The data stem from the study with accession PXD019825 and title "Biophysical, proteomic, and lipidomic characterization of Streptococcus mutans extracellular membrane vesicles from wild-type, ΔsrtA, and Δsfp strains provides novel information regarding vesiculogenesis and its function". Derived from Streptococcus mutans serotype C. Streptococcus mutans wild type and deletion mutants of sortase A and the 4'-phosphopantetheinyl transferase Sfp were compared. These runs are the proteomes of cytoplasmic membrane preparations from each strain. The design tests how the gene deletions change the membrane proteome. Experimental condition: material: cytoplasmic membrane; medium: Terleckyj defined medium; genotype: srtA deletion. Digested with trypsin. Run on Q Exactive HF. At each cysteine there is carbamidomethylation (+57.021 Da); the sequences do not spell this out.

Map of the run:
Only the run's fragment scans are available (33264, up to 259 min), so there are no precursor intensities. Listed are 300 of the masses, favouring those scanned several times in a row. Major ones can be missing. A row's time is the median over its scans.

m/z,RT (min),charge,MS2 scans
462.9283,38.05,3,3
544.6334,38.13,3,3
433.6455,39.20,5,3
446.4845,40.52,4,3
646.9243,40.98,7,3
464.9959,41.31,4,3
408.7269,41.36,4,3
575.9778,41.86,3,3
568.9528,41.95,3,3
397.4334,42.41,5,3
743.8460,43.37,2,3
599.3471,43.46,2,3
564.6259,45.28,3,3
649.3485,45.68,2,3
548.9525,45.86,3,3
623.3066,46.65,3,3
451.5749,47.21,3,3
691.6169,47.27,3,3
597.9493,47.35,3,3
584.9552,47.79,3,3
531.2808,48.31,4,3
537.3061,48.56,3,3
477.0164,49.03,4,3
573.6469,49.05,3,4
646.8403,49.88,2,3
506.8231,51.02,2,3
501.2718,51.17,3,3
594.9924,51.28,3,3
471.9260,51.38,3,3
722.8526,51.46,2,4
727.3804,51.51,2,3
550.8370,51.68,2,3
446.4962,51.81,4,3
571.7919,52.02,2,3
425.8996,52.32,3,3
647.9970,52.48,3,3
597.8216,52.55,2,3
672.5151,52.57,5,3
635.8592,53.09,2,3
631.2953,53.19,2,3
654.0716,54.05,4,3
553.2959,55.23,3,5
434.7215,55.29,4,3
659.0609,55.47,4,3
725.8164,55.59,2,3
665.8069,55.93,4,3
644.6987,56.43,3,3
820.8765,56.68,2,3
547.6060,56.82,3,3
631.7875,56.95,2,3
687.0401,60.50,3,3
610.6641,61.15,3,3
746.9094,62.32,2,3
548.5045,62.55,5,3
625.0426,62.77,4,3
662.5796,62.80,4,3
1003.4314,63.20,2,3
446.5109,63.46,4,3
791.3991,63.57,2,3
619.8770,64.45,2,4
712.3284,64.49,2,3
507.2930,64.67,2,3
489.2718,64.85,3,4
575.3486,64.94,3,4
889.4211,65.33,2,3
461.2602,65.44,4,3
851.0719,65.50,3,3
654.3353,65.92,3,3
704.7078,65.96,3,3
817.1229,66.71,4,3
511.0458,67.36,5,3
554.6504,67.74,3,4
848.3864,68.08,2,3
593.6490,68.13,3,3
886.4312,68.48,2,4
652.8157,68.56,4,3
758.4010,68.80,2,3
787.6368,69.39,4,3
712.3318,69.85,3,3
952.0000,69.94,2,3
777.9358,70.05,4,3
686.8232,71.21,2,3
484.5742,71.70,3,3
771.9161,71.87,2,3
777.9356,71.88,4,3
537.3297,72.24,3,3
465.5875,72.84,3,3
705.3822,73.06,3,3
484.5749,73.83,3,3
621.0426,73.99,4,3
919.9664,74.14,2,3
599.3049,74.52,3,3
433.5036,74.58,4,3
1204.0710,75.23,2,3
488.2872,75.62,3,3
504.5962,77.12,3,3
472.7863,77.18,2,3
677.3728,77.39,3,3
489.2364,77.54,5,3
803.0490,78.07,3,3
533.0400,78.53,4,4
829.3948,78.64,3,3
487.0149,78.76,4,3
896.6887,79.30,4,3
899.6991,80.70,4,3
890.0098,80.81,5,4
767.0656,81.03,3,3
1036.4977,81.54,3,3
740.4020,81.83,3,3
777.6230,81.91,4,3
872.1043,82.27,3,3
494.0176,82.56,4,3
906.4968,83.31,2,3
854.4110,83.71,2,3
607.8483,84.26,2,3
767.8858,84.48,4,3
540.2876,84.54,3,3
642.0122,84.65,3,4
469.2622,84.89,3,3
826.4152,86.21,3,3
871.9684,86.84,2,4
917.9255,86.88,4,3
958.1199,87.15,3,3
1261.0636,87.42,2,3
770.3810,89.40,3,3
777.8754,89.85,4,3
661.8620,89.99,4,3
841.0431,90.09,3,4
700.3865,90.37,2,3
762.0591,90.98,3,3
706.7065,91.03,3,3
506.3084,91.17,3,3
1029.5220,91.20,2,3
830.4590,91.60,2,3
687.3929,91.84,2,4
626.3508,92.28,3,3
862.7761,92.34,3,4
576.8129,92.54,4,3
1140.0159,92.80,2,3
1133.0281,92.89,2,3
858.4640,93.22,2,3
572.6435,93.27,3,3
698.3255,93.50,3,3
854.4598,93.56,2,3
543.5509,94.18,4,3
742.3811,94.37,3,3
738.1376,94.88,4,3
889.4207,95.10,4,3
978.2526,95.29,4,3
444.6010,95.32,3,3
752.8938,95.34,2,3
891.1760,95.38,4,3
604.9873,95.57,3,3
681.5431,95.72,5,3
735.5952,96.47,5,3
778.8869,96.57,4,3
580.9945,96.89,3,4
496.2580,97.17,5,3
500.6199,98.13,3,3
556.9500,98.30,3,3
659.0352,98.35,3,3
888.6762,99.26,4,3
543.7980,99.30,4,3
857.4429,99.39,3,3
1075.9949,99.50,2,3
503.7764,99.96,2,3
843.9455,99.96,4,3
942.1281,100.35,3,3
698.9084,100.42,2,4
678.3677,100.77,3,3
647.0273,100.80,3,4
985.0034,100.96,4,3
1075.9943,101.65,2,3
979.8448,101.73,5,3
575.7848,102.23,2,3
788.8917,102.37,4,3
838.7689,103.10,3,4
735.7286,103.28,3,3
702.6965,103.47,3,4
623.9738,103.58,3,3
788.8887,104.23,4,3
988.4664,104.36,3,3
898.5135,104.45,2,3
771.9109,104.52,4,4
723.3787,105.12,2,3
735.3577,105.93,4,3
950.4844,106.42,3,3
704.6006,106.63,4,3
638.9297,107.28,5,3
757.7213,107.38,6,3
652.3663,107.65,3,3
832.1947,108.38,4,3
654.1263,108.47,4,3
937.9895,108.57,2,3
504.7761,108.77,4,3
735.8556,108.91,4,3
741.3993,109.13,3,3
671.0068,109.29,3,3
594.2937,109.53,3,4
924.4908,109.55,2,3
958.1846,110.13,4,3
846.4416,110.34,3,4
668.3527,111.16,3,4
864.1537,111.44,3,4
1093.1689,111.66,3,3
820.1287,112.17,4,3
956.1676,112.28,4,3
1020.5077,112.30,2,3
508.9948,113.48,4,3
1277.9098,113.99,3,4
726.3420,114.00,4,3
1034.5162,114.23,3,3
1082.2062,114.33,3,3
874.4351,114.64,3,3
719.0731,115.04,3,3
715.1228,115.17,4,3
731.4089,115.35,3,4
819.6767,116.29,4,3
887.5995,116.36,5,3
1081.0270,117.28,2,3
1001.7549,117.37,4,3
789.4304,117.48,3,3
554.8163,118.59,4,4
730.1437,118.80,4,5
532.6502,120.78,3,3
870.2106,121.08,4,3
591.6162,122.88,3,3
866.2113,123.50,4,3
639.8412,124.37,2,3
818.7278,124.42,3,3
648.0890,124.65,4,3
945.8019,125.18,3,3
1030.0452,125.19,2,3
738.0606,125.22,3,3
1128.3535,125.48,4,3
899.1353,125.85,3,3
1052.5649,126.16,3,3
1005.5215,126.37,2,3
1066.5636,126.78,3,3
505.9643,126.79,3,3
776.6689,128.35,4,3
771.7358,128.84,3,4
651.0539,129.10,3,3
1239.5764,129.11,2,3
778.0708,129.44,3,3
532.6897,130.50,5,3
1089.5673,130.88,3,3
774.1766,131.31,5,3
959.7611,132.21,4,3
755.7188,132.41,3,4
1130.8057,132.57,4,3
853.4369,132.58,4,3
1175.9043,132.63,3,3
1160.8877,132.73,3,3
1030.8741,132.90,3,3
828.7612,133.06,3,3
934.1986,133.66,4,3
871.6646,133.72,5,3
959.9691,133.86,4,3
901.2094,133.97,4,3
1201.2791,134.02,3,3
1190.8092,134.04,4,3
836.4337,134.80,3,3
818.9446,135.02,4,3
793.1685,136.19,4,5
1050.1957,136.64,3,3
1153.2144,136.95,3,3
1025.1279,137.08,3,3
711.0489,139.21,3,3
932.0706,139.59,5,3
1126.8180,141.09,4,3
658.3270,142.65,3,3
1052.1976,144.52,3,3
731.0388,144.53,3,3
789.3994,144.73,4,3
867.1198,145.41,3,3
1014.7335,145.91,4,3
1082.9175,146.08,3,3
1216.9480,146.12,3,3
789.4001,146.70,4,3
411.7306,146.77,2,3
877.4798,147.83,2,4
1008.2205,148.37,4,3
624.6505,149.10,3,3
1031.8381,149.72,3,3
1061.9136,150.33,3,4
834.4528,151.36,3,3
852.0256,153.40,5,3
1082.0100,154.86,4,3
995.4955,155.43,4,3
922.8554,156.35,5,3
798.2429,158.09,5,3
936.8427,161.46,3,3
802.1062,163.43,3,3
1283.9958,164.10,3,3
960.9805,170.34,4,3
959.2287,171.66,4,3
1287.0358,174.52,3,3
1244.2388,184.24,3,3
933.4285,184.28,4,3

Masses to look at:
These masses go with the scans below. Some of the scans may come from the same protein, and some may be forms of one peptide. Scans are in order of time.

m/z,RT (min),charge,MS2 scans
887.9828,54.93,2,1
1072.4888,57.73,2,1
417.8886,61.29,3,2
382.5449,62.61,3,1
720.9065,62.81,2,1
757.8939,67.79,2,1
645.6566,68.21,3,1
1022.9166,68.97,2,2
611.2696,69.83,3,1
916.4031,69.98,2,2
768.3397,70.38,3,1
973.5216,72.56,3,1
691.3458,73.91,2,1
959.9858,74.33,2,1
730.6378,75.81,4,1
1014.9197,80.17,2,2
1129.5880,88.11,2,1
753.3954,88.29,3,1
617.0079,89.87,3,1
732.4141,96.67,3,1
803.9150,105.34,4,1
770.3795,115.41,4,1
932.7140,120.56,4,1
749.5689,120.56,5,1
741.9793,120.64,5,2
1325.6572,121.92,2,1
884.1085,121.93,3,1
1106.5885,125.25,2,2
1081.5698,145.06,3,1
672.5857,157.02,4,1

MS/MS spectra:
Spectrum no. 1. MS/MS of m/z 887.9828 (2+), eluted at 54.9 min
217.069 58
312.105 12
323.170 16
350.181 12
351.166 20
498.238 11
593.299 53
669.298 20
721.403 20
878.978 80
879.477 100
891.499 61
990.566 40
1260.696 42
Fragment ions: 350.181: b_4-H2O+ | 351.166: b_4-NH3+ | 593.299: y_5+ | 669.298: b_7-NH3+ | 878.978: precursor-H2O++ | 879.477: precursor-H2O++ isotope | 891.499: y_8+ | 990.566: y_9+ | 1260.696: y_12+
Putative IDs:
  QPAAFNGVVGIKPTYGR: 0.90
Source protein: Glutamyl-tRNA(Gln) amidotransferase subunit A (gatA, Q8DSG5)

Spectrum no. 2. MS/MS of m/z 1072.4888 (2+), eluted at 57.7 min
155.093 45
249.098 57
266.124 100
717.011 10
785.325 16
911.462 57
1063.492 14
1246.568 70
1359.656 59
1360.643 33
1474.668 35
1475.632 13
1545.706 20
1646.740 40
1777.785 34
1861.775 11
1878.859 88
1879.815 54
Fragment ions: 249.098: b_2-NH3+ | 266.124: b_2+ | 785.325: b_7+ | 911.462: y_8+ | 1063.492: precursor-H2O++ | 1246.568: y_11+ | 1359.656: y_12+ | 1474.668: y_13+ | 1545.706: y_14+ | 1646.740: y_15+ | 1777.785: y_16+ | 1878.859: y_17+
Putative IDs:
  HQTMTADIGYDSYTASINR: 0.90
Source protein: Lipoprotein (IGS65_006560, A0AAX1K0W3)

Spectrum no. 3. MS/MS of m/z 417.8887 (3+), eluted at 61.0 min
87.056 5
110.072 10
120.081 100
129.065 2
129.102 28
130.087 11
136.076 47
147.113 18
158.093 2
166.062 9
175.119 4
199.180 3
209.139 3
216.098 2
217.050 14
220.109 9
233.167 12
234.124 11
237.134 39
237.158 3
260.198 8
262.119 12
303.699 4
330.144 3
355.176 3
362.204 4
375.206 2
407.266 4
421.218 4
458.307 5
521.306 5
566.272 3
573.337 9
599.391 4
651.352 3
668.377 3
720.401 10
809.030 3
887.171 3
Fragment ions: 87.056: imm. N | 110.072: imm. H | 120.081: imm. F | 129.102: y_1-H2O+ | 130.087: y_1-NH3+ | 136.076: imm. Y | 147.113: y_1+ | 209.139: a_2+ | 234.124: int. FN-CO | 237.134: b_2+ | 260.198: y_2+ | 262.119: int. FN | 407.266: y_3+ | 421.218: b_4+ | 521.306: y_4+ | 566.272: b_5-H2O+ | 651.352: y_5-NH3+ | 668.377: y_5+
Putative IDs:
  VHPSYFNFLK: 0.99
Source protein: Lipoprotein (IGS65_006560, A0AAX1K0W3)

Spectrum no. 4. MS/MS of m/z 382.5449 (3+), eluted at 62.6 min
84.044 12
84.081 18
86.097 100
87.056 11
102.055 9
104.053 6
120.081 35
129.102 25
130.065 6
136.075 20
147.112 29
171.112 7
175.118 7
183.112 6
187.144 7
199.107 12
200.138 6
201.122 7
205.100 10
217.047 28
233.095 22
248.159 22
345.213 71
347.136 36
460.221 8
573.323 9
Fragment ions: 84.044: imm. E-H2O | 84.081: imm. K-NH3 | 86.097: imm. L/I | 87.056: imm. N | 102.055: imm. E | 104.053: imm. M | 129.102: y_1-H2O+ | 147.112: y_1+ | 171.112: int. PT-CO | 199.107: int. PT | 205.100: a_2+ | 233.095: b_2+ | 248.159: y_2+ | 345.213: y_3+ | 347.136: b_3+ | 460.221: b_4+ | 573.323: y_5+
Putative IDs:
  TMNLLEVPTK: 0.99
Source protein: Amino acid ABC transporter ATP-binding protein (IGS65_005115, A0AAX1K0P0)

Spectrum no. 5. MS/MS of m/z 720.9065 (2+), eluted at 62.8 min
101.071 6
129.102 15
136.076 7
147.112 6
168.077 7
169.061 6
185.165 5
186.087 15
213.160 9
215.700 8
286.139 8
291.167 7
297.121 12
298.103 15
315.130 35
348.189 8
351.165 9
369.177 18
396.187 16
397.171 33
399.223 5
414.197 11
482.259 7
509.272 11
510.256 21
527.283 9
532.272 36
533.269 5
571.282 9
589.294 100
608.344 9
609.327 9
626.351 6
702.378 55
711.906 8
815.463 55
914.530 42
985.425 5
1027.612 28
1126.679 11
Fragment ions: 101.071: a_1+ | 129.102: y_1-H2O+ | 147.112: y_1+ | 168.077: b_2-H2O+ | 169.061: b_2-NH3+ | 185.165: int. VL-CO | 186.087: b_2+ | 213.160: int. VL | 286.139: int. GEV | 291.167: y_3+ | 297.121: b_3-H2O+ | 298.103: b_3-NH3+ | 315.130: b_3+ | 348.189: y_4+ | 396.187: b_4-H2O+ | 397.171: b_4-NH3+ | 399.223: int. GEVL | 414.197: b_4+ | 509.272: b_5-H2O+ | 510.256: b_5-NH3+ | 527.283: b_5+ | 532.272: y_6+ | 571.282: y_7-H2O+ | 589.294: y_7+ | 608.344: b_6-H2O+ | 609.327: b_6-NH3+ | 626.351: b_6+ | 702.378: y_8+ | 711.906: precursor-H2O++ | 815.463: y_9+ | 914.530: y_10+ | 1027.612: y_11+ | 1126.679: y_12+
Putative IDs:
  QGEVLVIIGPSGSGK: 0.99
Source protein: Amino acid ABC transporter ATP-binding protein (IGS65_005115, A0AAX1K0P0)

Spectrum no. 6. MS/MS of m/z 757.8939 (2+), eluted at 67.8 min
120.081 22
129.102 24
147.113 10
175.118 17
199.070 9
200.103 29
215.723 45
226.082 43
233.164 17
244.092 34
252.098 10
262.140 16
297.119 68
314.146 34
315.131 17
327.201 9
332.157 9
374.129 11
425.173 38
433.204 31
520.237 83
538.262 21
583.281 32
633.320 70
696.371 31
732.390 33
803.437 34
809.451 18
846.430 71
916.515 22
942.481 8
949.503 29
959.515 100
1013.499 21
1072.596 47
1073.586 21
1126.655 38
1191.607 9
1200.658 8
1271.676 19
Fragment ions: 129.102: y_1-H2O+ | 147.113: y_1+ | 200.103: int. AQ | 226.082: b_2-H2O+ | 244.092: b_2+ | 262.140: y_2+ | 297.119: b_3-H2O+ | 314.146: int. NAQ | 315.131: b_3+ | 327.201: int. LNV | 374.129: int. SGND | 425.173: b_4-H2O+ | 433.204: y_4+ | 520.237: y_5+ | 538.262: b_5-H2O+ | 633.320: y_6+ | 732.390: y_7+ | 846.430: y_8+ | 942.481: y_9-NH3+ | 959.515: y_9+ | 1072.596: y_10+ | 1200.658: y_11+
Putative IDs:
  ENAQLLNVISGNDK: 0.99
Source protein: Glutamyl-tRNA(Gln) amidotransferase subunit A (gatA, Q8DSG5)

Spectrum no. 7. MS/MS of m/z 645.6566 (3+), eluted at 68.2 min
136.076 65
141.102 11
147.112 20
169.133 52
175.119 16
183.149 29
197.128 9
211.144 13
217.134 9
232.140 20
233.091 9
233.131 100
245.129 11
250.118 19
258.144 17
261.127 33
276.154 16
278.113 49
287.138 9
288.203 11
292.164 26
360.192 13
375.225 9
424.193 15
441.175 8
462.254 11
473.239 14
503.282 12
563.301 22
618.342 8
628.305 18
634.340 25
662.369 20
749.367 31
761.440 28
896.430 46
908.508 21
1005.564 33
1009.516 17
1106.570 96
Fragment ions: 136.076: imm. Y | 147.112: y_1+ | 183.149: int. PI-CO | 197.128: b_2-CH4SO+ | 211.144: int. PI | 233.131: a_2+ | 250.118: int. YN-CO | 258.144: y_2-H2O+ | 261.127: b_2+ | 276.154: y_2+ | 278.113: int. YN | 292.164: int. YK | 360.192: b_3-CH4SO+ | 375.225: y_3+ | 424.193: b_3+ | 441.175: int. YNY | 462.254: y_4+ | 473.239: int. PIFD | 563.301: y_5+ | 634.340: y_6+ | 749.367: y_7+ | 896.430: y_8+ | 1009.516: y_9+ | 1106.570: y_10+
Putative IDs:
  M(+15.99)LYNYKPIFDATSVEK: 0.99
Source protein: Glutamyl-tRNA(Gln) amidotransferase subunit A (gatA, Q8DSG5)
Further peaks fit a co-eluting peptide: DGNPFVTAETLK, charge 2, m/z 646.33; its peaks: 662.369: y_6+ | 761.440: y_7+ | 908.508: y_8+ | 1005.564: y_9+

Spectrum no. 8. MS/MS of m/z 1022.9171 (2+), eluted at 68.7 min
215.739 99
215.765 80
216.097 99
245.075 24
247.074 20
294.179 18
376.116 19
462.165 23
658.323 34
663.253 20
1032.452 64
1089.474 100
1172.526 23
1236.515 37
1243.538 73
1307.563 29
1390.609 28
Fragment ions: 216.097: b_2+ | 245.075: int. DE | 247.074: int. MD | 294.179: y_2+ | 376.116: int. MDE | 462.165: b_4+ | 658.323: y_5+ | 1032.452: y_9+ | 1089.474: y_10+ | 1172.526: y_11-CH4SO+ | 1236.515: y_11+ | 1307.563: y_12+
Putative IDs:
  TNMDEFAM(+15.99)GGSTENSYFK: 0.90
Source protein: Glutamyl-tRNA(Gln) amidotransferase subunit A (gatA, Q8DSG5)

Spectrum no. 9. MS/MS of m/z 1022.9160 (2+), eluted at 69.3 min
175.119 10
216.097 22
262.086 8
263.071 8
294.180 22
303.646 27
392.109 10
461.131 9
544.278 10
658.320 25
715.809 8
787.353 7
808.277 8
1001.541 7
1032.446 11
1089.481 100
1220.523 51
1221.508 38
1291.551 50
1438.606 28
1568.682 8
Same precursor as scan 8. A modification may sit on another residue here, which would move the fragments between the two sites. The peaks in common include scan 8's b_2+, y_2+, y_5+, y_9+ and y_10+.
Fragment ions: 216.097: b_2+ | 262.086: int. NM(+15.99) | 294.180: y_2+ | 392.109: int. M(+15.99)DE | 461.131: b_4-NH3+ | 544.278: y_4+ | 658.320: y_5+ | 787.353: y_6+ | 808.277: b_7-NH3+ | 1032.446: y_9+ | 1089.481: y_10+ | 1220.523: y_11+ | 1291.551: y_12+ | 1438.606: y_13+
Putative IDs:
  TNM(+15.99)DEFAMGGSTENSYFK: 0.99
Source protein: Glutamyl-tRNA(Gln) amidotransferase subunit A (gatA, Q8DSG5)

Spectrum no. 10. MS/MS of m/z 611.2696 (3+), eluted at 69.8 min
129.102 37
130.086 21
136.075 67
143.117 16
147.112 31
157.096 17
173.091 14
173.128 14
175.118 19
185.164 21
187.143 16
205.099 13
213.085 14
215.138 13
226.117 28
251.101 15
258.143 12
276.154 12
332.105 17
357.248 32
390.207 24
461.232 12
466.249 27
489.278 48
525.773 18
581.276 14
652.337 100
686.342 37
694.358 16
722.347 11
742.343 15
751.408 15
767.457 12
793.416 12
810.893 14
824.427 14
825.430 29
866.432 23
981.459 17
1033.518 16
Fragment ions: 136.075: imm. Y | 175.118: y_1+ | 332.105: b_3+ | 390.207: y_3+ | 489.278: y_4+ | 652.337: y_5+ | 742.343: y_12-NH3++ | 751.408: y_6+ | 866.432: y_7+ | 981.459: y_8+
Putative IDs:
  TDDYENLDDVYVNTR: 0.99
Source protein: Glutamyl-tRNA(Gln) amidotransferase subunit A (gatA, Q8DSG5)

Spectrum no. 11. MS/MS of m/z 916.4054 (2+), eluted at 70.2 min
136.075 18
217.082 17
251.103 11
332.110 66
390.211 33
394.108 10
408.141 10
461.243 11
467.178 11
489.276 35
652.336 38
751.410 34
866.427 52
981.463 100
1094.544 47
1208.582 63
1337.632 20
Same neutral mass as scan 10, in a different charge state and at about the same time. Shared peaks include scan 10's b_3+, y_3+, y_4+, y_5+, y_6+, y_7+ and y_8+.
Fragment ions: 136.075: imm. Y | 217.082: b_2+ | 332.110: b_3+ | 390.211: y_3+ | 408.141: int. DYE | 489.276: y_4+ | 652.336: y_5+ | 751.410: y_6+ | 866.427: y_7+ | 981.463: y_8+ | 1094.544: y_9+ | 1208.582: y_10+ | 1337.632: y_11+
Putative IDs:
  TDDYENLDDVYVNTR: 0.99
Source protein: Glutamyl-tRNA(Gln) amidotransferase subunit A (gatA, Q8DSG5)

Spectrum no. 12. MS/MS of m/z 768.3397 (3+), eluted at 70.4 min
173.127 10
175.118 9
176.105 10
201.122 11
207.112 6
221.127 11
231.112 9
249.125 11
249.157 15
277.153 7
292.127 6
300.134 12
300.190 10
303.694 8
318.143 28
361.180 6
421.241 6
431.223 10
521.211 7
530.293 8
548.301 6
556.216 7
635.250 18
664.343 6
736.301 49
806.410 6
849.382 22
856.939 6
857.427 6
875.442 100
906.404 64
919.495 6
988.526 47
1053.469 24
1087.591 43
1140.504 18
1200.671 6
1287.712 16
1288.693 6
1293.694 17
Fragment ions: 175.118: y_1+ | 249.157: a_2+ | 277.153: b_2+ | 292.127: int. SFG | 361.180: y_3+ | 521.211: y_4+ | 635.250: y_5+ | 736.301: b_6+ | 849.382: b_7+ | 906.404: y_8+ | 1053.469: y_9+ | 1140.504: y_10+
Putative IDs:
  IYQGCNIENASFGLTNCGER: 0.90
Source protein: Cytidine deaminase (IGS65_002660, A0AAX1K3L4)
Further peaks fit a co-eluting peptide: FTSIVLPNSTSIEK, charge 2, m/z 768.42; its peaks: 548.301: b_5+ | 664.343: y_6+ | 875.442: y_8+ | 988.526: y_9+ | 1087.591: y_10+ | 1200.671: y_11+ | 1287.712: y_12+

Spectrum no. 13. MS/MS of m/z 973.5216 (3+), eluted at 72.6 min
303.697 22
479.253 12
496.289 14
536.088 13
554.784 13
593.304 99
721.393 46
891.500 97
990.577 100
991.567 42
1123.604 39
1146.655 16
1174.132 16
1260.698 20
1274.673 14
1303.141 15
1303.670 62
Against scan 1, the neutral mass is about 1143.59 Da heavier. The peaks in common include scan 1's y_5+, y_8+, y_9+ and y_12+.
Fragment ions: 593.304: y_5+ | 721.393: y_6+ | 891.500: y_8+ | 990.577: y_9+ | 1146.655: y_11+ | 1260.698: y_12+ | 1274.673: y_25++
Putative IDs:
  LSLGSDTGGSIRQPAAFNGVVGIKPTYGR: 0.90
Source protein: Glutamyl-tRNA(Gln) amidotransferase subunit A (gatA, Q8DSG5)

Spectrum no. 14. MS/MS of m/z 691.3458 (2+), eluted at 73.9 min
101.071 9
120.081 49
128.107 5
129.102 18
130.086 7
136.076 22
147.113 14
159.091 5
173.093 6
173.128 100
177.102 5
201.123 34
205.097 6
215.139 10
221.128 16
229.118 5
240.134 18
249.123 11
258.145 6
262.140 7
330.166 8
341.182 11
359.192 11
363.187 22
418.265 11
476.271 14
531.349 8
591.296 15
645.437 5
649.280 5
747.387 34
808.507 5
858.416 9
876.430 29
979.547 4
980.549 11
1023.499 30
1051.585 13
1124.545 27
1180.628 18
Fragment ions: 120.081: imm. F | 129.102: y_1-H2O+ | 130.086: y_1-NH3+ | 147.113: y_1+ | 215.139: int. IT | 221.128: int. TF-CO | 229.118: int. DI | 240.134: b_3-H2O+ | 249.123: int. TF | 258.145: b_3+ | 262.140: y_2+ | 341.182: b_4-H2O+ | 359.192: b_4+ | 363.187: y_3+ | 476.271: y_4+ | 591.296: y_5+ | 747.387: y_7+ | 858.416: y_8-H2O+ | 876.430: y_8+ | 1023.499: y_9+ | 1124.545: y_10+
Putative IDs:
  GSITFEGVDITDK: 0.99
Source protein: Amino acid ABC transporter ATP-binding protein (IGS65_005115, A0AAX1K0P0)
Further peaks fit a co-eluting peptide: TVEAGDYLLTAVK, charge 2, m/z 690.38; its peaks: 201.123: b_2+ | 330.166: b_3+ | 418.265: y_4+ | 531.349: y_5+ | 979.547: y_9+

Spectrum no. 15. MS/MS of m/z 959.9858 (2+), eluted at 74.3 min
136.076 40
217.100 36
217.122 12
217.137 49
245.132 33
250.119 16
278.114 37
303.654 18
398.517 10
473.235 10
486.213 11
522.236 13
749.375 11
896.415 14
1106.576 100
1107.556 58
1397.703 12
Compared with scan 7, the neutral mass is about 15.99 Da lighter. Recurring here: scan 7's y_7+ and y_10+. Shifted by that mass: that scan's b_2+ to 245.132.
Fragment ions: 136.076: imm. Y | 217.137: a_2+ | 245.132: b_2+ | 250.119: int. YN-CO | 278.114: int. YN | 522.236: b_4+ | 749.375: y_7+ | 1106.576: y_10+
Putative IDs:
  MLYNYKPIFDATSVEK: 0.90
Source protein: Glutamyl-tRNA(Gln) amidotransferase subunit A (gatA, Q8DSG5)

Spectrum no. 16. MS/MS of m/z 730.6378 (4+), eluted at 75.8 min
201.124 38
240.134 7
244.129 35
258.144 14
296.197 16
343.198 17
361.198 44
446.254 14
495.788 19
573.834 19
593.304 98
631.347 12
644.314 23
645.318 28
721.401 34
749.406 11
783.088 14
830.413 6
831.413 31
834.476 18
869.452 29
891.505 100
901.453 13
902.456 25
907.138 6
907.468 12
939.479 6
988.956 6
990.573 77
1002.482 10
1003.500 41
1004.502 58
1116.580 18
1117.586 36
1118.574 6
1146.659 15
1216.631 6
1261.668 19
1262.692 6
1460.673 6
Compared with scan 13, the neutral mass is about 0.98 Da heavier. Shared peaks include scan 13's y_5+, y_6+, y_8+, y_9+ and y_11+. Moved by the same mass: that scan's y_12+ to 1261.668.
Fragment ions: 201.124: b_2+ | 240.134: int. PAA | 258.144: int. SLG | 296.197: b_3-H2O+ | 361.198: y_6++ | 446.254: y_8++ | 495.788: y_9++ | 573.834: y_11++ | 593.304: y_5+ | 631.347: y_12++ | 721.401: y_6+ | 749.406: y_22+++ | 783.088: y_23+++ | 834.476: y_7+ | 869.452: y_26+++ | 891.505: y_8+ | 907.138: y_27+++ | 907.468: y_27+++ isotope | 990.573: y_9+ | 1146.659: y_11+ | 1261.668: y_12+
Putative IDs:
  LSLGSDTGGSIRQPAAFN(+0.98)GVVGIKPTYGR: 0.90
Source protein: Glutamyl-tRNA(Gln) amidotransferase subunit A (gatA, Q8DSG5)

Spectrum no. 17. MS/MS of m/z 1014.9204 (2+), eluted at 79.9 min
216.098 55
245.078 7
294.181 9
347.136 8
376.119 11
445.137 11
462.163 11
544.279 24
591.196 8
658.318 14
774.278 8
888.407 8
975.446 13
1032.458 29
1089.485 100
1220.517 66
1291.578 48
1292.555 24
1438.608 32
Against scan 9, the neutral mass is about 15.99 Da lighter. Shared peaks include that scan's y_2+, y_4+, y_5+, y_9+, y_10+, y_11+, y_12+ and y_13+.
Fragment ions: 216.098: b_2+ | 245.078: int. DE | 294.181: y_2+ | 347.136: b_3+ | 376.119: int. MDE | 445.137: b_4-NH3+ | 462.163: b_4+ | 544.279: y_4+ | 658.318: y_5+ | 888.407: y_7+ | 975.446: y_8+ | 1032.458: y_9+ | 1089.485: y_10+ | 1220.517: y_11+ | 1291.578: y_12+ | 1438.608: y_13+
Putative IDs:
  TNMDEFAMGGSTENSYFK: 0.99
Source protein: Glutamyl-tRNA(Gln) amidotransferase subunit A (gatA, Q8DSG5)

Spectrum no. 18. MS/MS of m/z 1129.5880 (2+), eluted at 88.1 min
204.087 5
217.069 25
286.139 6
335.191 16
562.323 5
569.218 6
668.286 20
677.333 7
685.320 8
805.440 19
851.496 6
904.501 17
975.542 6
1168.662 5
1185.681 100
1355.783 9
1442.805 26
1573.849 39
Fragment ions: 286.139: b_3+ | 335.191: y_3+ | 562.323: y_5+ | 569.218: b_6-NH3+ | 668.286: b_7-NH3+ | 677.333: y_6+ | 685.320: b_7+ | 805.440: y_7+ | 904.501: y_8+ | 975.542: y_9+ | 1168.662: y_11-NH3+ | 1185.681: y_11+ | 1355.783: y_13+ | 1442.805: y_14+ | 1573.849: y_15+
Putative IDs:
  GIDADNVMSGIPLAVKDNISTK: 0.99
Source protein: Glutamyl-tRNA(Gln) amidotransferase subunit A (gatA, Q8DSG5)

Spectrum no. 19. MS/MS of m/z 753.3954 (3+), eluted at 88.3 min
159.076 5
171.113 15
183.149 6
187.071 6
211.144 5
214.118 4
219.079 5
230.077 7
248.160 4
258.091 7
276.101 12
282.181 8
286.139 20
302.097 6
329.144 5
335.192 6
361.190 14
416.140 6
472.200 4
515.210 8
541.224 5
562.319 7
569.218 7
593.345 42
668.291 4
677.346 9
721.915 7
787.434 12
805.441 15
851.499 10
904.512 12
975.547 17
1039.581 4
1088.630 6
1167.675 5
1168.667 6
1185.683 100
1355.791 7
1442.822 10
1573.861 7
The same neutral mass as scan 18, at another charge and at about the same time. Shared peaks include scan 18's y_6+, y_7+, y_8+, y_9+, y_11+, y_13+, y_14+ and y_15+.
Fragment ions: 159.076: int. DA-CO | 171.113: b_2+ | 183.149: int. IP-CO | 187.071: int. DA | 211.144: int. IP | 214.118: int. NV | 219.079: int. MS | 230.077: int. DN | 248.160: y_2+ | 258.091: int. MSG-H2O | 276.101: int. MSG | 282.181: int. PLA | 286.139: b_3+ | 302.097: int. DAD | 329.144: int. DNV | 335.192: y_3+ | 416.140: int. DADN | 472.200: b_5+ | 562.319: y_5+ | 569.218: b_6-NH3+ | 593.345: y_11++ | 668.291: b_7-NH3+ | 677.346: y_6+ | 721.915: y_14++ | 787.434: y_15++ | 805.441: y_7+ | 904.512: y_8+ | 975.547: y_9+ | 1088.630: y_10+ | 1167.675: y_11-H2O+ | 1168.667: y_11-NH3+ | 1185.683: y_11+ | 1355.791: y_13+ | 1442.822: y_14+ | 1573.861: y_15+
Putative IDs:
  GIDADNVMSGIPLAVKDNISTK: 0.99
Source protein: Glutamyl-tRNA(Gln) amidotransferase subunit A (gatA, Q8DSG5)

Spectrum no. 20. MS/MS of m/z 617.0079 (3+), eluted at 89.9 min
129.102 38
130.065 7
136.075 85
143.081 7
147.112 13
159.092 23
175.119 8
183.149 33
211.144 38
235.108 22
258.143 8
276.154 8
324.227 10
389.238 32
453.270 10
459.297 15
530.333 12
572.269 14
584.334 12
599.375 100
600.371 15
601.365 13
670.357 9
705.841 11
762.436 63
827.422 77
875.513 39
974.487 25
Fragment ions: 129.102: y_1-H2O+ | 136.075: imm. Y | 143.081: b_2+ | 147.112: y_1+ | 183.149: int. PL-CO | 211.144: int. PL | 258.143: y_2-H2O+ | 276.154: y_2+ | 324.227: int. PLI | 389.238: y_3+ | 453.270: int. PLIE | 584.334: b_6+ | 599.375: y_5+ | 762.436: y_6+ | 827.422: b_8+ | 875.513: y_7+ | 974.487: b_9+
Putative IDs:
  AAIKEAQDFLYPLIEK: 0.99
Source protein: L-ribulose-5-phosphate 3-epimerase (rmpE, Q93DA7)

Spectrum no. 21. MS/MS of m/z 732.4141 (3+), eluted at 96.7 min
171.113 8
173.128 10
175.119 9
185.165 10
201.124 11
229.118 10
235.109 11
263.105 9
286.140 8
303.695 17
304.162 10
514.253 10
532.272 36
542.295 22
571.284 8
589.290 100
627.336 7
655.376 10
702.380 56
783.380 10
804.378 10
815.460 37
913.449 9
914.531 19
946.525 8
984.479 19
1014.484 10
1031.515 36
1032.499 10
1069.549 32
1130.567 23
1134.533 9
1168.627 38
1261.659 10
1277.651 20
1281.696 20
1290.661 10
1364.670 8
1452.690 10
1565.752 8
Compared with scan 5, this peptide measures about 754.42 Da heavier. Shared peaks include scan 5's y_6+, y_7+, y_8+, y_9+ and y_10+. Moved by the same mass: that scan's b_3+ to 1069.549 (b_10+ here), b_4+ to 1168.627 (b_11+ here), b_5+ to 1281.696 (b_12+ here).
Fragment ions: 171.113: b_2+ | 201.124: int. ID-CO | 229.118: int. ID | 286.140: b_3+ | 514.253: b_5+ | 532.272: y_6+ | 571.284: y_7-H2O+ | 589.290: y_7+ | 627.336: b_6+ | 702.380: y_8+ | 815.460: y_9+ | 914.531: y_10+ | 1069.549: b_10+ | 1168.627: b_11+ | 1281.696: b_12+
Putative IDs:
  GIDLDIKQGEVLVIIGPSGSGK: 0.99
Source protein: Amino acid ABC transporter ATP-binding protein (IGS65_005115, A0AAX1K0P0)

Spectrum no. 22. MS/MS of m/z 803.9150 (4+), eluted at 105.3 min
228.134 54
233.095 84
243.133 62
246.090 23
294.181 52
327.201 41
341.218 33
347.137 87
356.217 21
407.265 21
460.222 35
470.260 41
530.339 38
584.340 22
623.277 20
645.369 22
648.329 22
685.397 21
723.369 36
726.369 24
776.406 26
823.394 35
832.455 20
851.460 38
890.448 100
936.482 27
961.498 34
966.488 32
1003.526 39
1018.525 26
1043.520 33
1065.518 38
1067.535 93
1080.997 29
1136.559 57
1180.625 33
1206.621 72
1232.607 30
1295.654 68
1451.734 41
Relative to scan 4, this peptide measures about 2067.02 Da heavier. Recurring here: scan 4's b_2+, b_3+ and b_4+.
Fragment ions: 228.134: int. NL | 233.095: b_2+ | 243.133: int. LE | 246.090: int. MN | 294.181: y_2+ | 327.201: int. PTK | 341.218: int. NLL | 347.137: b_3+ | 356.217: int. LLE | 407.265: y_3+ | 460.222: b_4+ | 470.260: int. NLLE | 584.340: int. PTKGSI | 648.329: y_11++ | 723.369: y_6+ | 726.369: y_13++ | 851.460: y_7+ | 966.488: y_8+ | 1043.520: y_19++ | 1067.535: y_9+ | 1180.625: y_10+ | 1206.621: y_22++ | 1295.654: y_11+ | 1451.734: y_13+
Putative IDs:
  TMNLLEVPTKGSITFEGVDITDKSNDIFK: 0.99
Source protein: Amino acid ABC transporter ATP-binding protein (IGS65_005115, A0AAX1K0P0)

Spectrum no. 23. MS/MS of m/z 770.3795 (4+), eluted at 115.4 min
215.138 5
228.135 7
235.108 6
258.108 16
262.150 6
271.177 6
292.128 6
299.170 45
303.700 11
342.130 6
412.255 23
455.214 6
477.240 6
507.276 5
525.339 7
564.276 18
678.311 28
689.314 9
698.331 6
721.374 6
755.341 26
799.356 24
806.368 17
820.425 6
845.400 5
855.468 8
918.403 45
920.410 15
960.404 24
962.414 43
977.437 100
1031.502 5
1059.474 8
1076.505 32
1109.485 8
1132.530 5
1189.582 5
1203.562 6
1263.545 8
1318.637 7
Fragment ions: 215.138: int. TI | 228.135: int. NI | 258.108: int. QE | 262.150: y_2+ | 271.177: a_3+ | 292.128: int. YQ | 299.170: b_3+ | 412.255: b_4+ | 477.240: y_4+ | 525.339: b_5+ | 564.276: y_5+ | 678.311: y_6+ | 806.368: y_7+ | 920.410: y_8+ | 960.404: y_9-NH3+ | 977.437: y_9+ | 1059.474: y_10-NH3+ | 1076.505: y_10+ | 1189.582: y_11+ | 1318.637: y_12+
Putative IDs:
  ANIIIEETINGVDSYQELVGNQNSSQSR: 0.90
Source protein: Lipoprotein (IGS65_006560, A0AAX1K0W3)
Further peaks fit a co-eluting peptide: RAETPEDYFATLYGFNFDR, charge 3, m/z 771.36; its peaks: 755.341: y_6+ | 799.356: b_7+ | 918.403: y_7+ | 962.414: b_8+ | 1109.485: b_9+

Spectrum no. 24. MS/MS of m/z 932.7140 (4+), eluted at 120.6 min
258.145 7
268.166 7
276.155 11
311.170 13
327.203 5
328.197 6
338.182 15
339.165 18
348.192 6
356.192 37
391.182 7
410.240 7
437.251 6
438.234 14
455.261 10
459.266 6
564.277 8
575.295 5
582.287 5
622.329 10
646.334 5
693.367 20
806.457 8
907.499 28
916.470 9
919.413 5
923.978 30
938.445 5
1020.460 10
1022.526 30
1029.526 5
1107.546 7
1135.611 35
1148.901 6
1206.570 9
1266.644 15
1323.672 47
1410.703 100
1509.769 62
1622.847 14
Fragment ions: 258.145: y_2-H2O+ | 268.166: b_3-H2O+ | 276.155: y_2+ | 391.182: y_3+ | 575.295: y_5+ | 646.334: y_6+ | 916.470: y_9+ | 1107.546: y_21++
Putative IDs:
  ATLEDIKEREETVGSFITVTQEEALAQAAAIDEK with a sodium ion in place of a proton (+21.982 Da); the site is not settled: 0.40
Source protein: Glutamyl-tRNA(Gln) amidotransferase subunit A (gatA, Q8DSG5), if the peptide is right

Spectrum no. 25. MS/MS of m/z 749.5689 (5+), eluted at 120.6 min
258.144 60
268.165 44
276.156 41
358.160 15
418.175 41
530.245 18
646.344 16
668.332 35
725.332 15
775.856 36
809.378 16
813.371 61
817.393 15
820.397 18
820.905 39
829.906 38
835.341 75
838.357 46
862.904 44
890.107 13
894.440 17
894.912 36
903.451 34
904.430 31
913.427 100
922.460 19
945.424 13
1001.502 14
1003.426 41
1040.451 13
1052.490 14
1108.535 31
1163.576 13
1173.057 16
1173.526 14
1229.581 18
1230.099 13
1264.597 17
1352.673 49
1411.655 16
Fragment ions: 258.144: y_2-H2O+ | 268.165: b_3-H2O+ | 276.156: y_2+ | 358.160: int. LED | 530.245: b_5+ | 646.344: y_6+ | 813.371: y_15++ | 820.905: b_15-H2O++ | 829.906: b_15++ | 862.904: y_16++ | 894.440: b_16-H2O++ | 903.451: b_16++ | 904.430: y_17-H2O++ | 913.427: y_17++ | 1001.502: b_18-H2O++
Putative IDs:
  ATLEDIKEREETVGSFITVTQEEALAQAAAIDEK, carrying a calcium ion in place of two protons (+37.947 Da) at an undetermined site: 0.40
Source protein: Glutamyl-tRNA(Gln) amidotransferase subunit A (gatA, Q8DSG5), if the peptide is right

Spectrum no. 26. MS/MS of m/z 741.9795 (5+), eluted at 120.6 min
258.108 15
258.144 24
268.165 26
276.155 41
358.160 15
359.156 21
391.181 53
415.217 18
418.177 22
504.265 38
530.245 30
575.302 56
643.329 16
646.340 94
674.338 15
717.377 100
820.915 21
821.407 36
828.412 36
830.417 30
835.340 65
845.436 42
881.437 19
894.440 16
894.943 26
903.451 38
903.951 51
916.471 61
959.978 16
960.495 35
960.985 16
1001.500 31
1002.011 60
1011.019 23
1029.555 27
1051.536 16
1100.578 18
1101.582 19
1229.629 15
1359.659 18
Fragment ions: 258.108: int. QE | 258.144: y_2-H2O+ | 268.165: b_3-H2O+ | 276.155: y_2+ | 358.160: int. LED | 359.156: int. TQE | 391.181: y_3+ | 415.217: b_4+ | 504.265: y_4+ | 530.245: b_5+ | 575.302: y_5+ | 643.329: b_6+ | 646.340: y_6+ | 717.377: y_7+ | 820.915: b_15-H2O++ | 821.407: b_15-NH3++ | 828.412: y_8-NH3+ | 845.436: y_8+ | 894.943: b_16-NH3++ | 903.451: b_16++ | 903.951: b_16++ isotope | 916.471: y_9+ | 1001.500: b_18-H2O++ | 1029.555: y_10+ | 1051.536: b_19-NH3++ | 1229.629: y_12+
Putative IDs:
  ATLEDIKEREETVGSFITVTQEEALAQAAAIDEK: 0.90
Source protein: Glutamyl-tRNA(Gln) amidotransferase subunit A (gatA, Q8DSG5)

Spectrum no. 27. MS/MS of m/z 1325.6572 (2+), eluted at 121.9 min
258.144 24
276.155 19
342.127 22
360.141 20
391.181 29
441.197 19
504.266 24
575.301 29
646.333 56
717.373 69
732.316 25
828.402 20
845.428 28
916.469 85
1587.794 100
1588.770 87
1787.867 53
Relative to scan 26, this peptide measures about 1055.56 Da lighter. Recurring here: that scan's y_2+, y_3+, y_4+, y_5+, y_6+, y_7+, y_8+ and y_9+.
Fragment ions: 258.144: y_2-H2O+ | 276.155: y_2+ | 342.127: b_3-H2O+ | 360.141: b_3+ | 391.181: y_3+ | 441.197: b_4-H2O+ | 504.266: y_4+ | 575.301: y_5+ | 646.333: y_6+ | 717.373: y_7+ | 732.316: b_7-H2O+ | 828.402: y_8-NH3+ | 845.428: y_8+ | 916.469: y_9+ | 1587.794: y_15+ | 1787.867: y_17+
Putative IDs:
  EETVGSFITVTQEEALAQAAAIDEK: 0.90
Source protein: Glutamyl-tRNA(Gln) amidotransferase subunit A (gatA, Q8DSG5)

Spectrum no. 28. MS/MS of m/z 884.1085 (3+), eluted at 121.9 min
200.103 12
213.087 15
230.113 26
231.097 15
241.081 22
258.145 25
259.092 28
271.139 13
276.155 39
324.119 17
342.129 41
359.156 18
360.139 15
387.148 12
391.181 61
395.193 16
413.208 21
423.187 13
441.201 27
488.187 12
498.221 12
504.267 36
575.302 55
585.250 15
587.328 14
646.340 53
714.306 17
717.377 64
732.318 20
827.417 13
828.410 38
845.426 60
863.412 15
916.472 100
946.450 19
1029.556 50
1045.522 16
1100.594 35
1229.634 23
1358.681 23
The same neutral mass as scan 27, in a different charge state and at about the same time. Recurring here: that scan's b_3+, y_2+, y_3+, y_4+, y_5+, y_6+, y_7+ and y_9+.
Fragment ions: 200.103: int. AQ | 230.113: int. TQ | 231.097: a_2+ | 241.081: b_2-H2O+ | 258.145: y_2-H2O+ | 259.092: b_2+ | 271.139: int. AQA | 276.155: y_2+ | 342.129: b_3-H2O+ | 359.156: int. TQE | 360.139: b_3+ | 387.148: int. QEE | 391.181: y_3+ | 441.201: b_4-H2O+ | 498.221: b_5-H2O+ | 504.267: y_4+ | 575.302: y_5+ | 585.250: b_6-H2O+ | 646.340: y_6+ | 717.377: y_7+ | 732.318: b_7-H2O+ | 827.417: y_8-H2O+ | 828.410: y_8-NH3+ | 863.412: b_8+ | 916.472: y_9+ | 946.450: b_9-H2O+ | 1029.556: y_10+ | 1045.522: b_10-H2O+ | 1100.594: y_11+ | 1229.634: y_12+ | 1358.681: y_13+
Putative IDs:
  EETVGSFITVTQEEALAQAAAIDEK: 0.99
Source protein: Glutamyl-tRNA(Gln) amidotransferase subunit A (gatA, Q8DSG5)

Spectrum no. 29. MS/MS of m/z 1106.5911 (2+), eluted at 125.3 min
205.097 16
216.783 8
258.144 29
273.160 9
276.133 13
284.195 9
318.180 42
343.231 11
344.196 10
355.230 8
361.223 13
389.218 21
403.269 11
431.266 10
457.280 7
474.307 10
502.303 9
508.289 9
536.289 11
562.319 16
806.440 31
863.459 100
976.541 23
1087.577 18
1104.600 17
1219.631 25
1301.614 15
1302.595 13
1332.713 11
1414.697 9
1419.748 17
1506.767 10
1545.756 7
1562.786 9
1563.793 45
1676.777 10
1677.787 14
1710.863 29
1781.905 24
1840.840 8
Fragment ions: 205.097: b_2+ | 276.133: int. AFG | 284.195: int. GLI | 318.180: b_3+ | 389.218: int. IAFG | 403.269: a_4+ | 431.266: b_4+ | 457.280: y_4-H2O+ | 474.307: a_5+ | 502.303: b_5+ | 562.319: y_5+ | 806.440: y_7+ | 863.459: y_8+ | 976.541: y_9+ | 1087.577: y_10-NH3+ | 1104.600: y_10+ | 1219.631: y_11+ | 1332.713: y_12+ | 1419.748: y_13+ | 1506.767: y_14+ | 1563.793: y_15+ | 1710.863: y_16+ | 1781.905: y_17+
Putative IDs:
  FGLIAFGSSLDQIGPFSQTVK: 0.99
Source protein: Glutamyl-tRNA(Gln) amidotransferase subunit A (gatA, Q8DSG5)

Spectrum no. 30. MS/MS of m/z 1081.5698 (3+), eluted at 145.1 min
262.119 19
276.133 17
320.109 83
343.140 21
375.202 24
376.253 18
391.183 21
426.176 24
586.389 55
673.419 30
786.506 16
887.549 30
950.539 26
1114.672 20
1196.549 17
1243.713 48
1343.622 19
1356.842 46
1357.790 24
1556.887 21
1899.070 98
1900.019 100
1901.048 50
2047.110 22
Fragment ions: 262.119: int. FN | 276.133: int. FQ | 320.109: b_3+ | 343.140: int. PNM | 375.202: int. VFQ | 376.253: y_3+ | 586.389: y_5+ | 673.419: y_6+ | 786.506: y_7+ | 887.549: y_8+ | 1114.672: y_10+ | 1196.549: b_10+ | 1243.713: y_11+ | 1343.622: b_11+ | 1899.070: y_17+
Putative IDs:
  MGMVFQQFNLFPNMTVLENITLSPIKTK via the M+1 peak: 0.80
  MGMVFQQFNLFPN(+0.98)MTVLENITLSPIKTK: 0.10
Either deamidation, or the instrument picked a heavier isotope.
Source protein: Amino acid ABC transporter ATP-binding protein (IGS65_005115, A0AAX1K0P0)

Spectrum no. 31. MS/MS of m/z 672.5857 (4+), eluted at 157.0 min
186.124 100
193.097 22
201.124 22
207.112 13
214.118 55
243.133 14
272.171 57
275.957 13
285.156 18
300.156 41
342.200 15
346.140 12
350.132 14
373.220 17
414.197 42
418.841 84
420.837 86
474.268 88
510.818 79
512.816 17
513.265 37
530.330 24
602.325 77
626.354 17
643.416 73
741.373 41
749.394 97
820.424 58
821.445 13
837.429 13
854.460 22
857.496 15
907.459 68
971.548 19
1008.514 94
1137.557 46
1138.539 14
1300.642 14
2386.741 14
Fragment ions: 186.124: a_2+ | 214.118: b_2+ | 243.133: int. LE | 272.171: y_2+ | 285.156: b_3+ | 300.156: int. VAE | 342.200: int. EVL | 350.132: int. GYE | 373.220: y_3+ | 414.197: b_4+ | 474.268: y_4+ | 513.265: b_5+ | 602.325: y_5+ | 626.354: b_6+ | 741.373: b_7+ | 749.394: y_6+ | 820.424: y_7+ | 837.429: b_8-NH3+ | 854.460: b_8+ | 907.459: y_8+ | 1008.514: y_9+ | 1137.557: y_10+ | 1300.642: y_11+
Putative IDs:
  NVAEVLDILESFGYETSAFQTTPR: 0.99
Source protein: Diacylglycerol kinase (IGS65_001005, A0AAX1K3L6)

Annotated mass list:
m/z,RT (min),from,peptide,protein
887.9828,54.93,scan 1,QPAAFNGVVGIKPTYGR,gatA
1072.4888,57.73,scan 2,HQTMTADIGYDSYTASINR,Lipoprotein (A0AAX1K0W3)
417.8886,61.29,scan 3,VHPSYFNFLK,Lipoprotein (A0AAX1K0W3)
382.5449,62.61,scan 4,TMNLLEVPTK,Amino acid ABC transporter ATP-binding protein (A0AAX1K0P0)
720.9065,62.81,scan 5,QGEVLVIIGPSGSGK,Amino acid ABC transporter ATP-binding protein (A0AAX1K0P0)
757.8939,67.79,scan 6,ENAQLLNVISGNDK,gatA
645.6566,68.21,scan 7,M(+15.99)LYNYKPIFDATSVEK,gatA
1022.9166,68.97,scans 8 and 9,TNM(+15.99)DEFAMGGSTENSYFK,gatA
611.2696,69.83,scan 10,TDDYENLDDVYVNTR,gatA
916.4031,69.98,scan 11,TDDYENLDDVYVNTR,gatA
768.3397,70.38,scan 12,IYQGCNIENASFGLTNCGER,Cytidine deaminase (A0AAX1K3L4)
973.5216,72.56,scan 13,LSLGSDTGGSIRQPAAFNGVVGIKPTYGR,gatA
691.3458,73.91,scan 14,GSITFEGVDITDK,Amino acid ABC transporter ATP-binding protein (A0AAX1K0P0)
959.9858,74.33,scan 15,MLYNYKPIFDATSVEK,gatA
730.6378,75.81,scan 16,LSLGSDTGGSIRQPAAFN(+0.98)GVVGIKPTYGR,gatA
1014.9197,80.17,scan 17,TNMDEFAMGGSTENSYFK,gatA
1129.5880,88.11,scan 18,GIDADNVMSGIPLAVKDNISTK,gatA
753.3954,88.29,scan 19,GIDADNVMSGIPLAVKDNISTK,gatA
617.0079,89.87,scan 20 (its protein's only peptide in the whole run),AAIKEAQDFLYPLIEK,rmpE (rests on one peptide)
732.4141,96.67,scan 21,GIDLDIKQGEVLVIIGPSGSGK,Amino acid ABC transporter ATP-binding protein (A0AAX1K0P0)
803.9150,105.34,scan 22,TMNLLEVPTKGSITFEGVDITDKSNDIFK,Amino acid ABC transporter ATP-binding protein (A0AAX1K0P0)
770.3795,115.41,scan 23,ANIIIEETINGVDSYQELVGNQNSSQSR,Lipoprotein (A0AAX1K0W3)
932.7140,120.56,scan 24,ATLEDIKEREETVGSFITVTQEEALAQAAAIDEK with a sodium ion in place of a proton (+21.982 Da); the site is not settled (only a guess),"gatA, if the peptide is right"
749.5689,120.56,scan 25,"ATLEDIKEREETVGSFITVTQEEALAQAAAIDEK, carrying a calcium ion in place of two protons (+37.947 Da) at an undetermined site (only a guess)","gatA, if the peptide is right"
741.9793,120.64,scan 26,ATLEDIKEREETVGSFITVTQEEALAQAAAIDEK,gatA
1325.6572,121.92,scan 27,EETVGSFITVTQEEALAQAAAIDEK,gatA
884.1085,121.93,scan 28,EETVGSFITVTQEEALAQAAAIDEK,gatA
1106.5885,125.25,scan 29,FGLIAFGSSLDQIGPFSQTVK,gatA
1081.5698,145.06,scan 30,MGMVFQQFNLFPNMTVLENITLSPIKTK via the M+1 peak (uncertain),Amino acid ABC transporter ATP-binding protein (A0AAX1K0P0)
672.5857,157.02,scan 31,NVAEVLDILESFGYETSAFQTTPR,Diacylglycerol kinase (A0AAX1K3L6)

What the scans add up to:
- Scans 1, 6, 7, 8, 9, 10, 11, 13, 15, 16, 17, 18, 19, 26, 27, 28 and 29: 10 peptides of Glutamyl-tRNA(Gln) amidotransferase subunit A (gatA, Q8DSG5). These scans cover residues 28-83, 93-108, 120-137, 167-195, 199-233 and 331-345 of its 488 residues. Scans 24 and 25 may belong here too.
- Scans 2, 3 and 23: 3 peptides of Lipoprotein (IGS65_006560, A0AAX1K0W3). These scans cover residues 78-124 and 142-151 of its 257 residues.
- Scans 4, 5, 14, 21, 22 and 30: 6 peptides of Amino acid ABC transporter ATP-binding protein (IGS65_005115, A0AAX1K0P0). These scans cover residues 23-44, 50-78 and 83-110 of its 244 residues.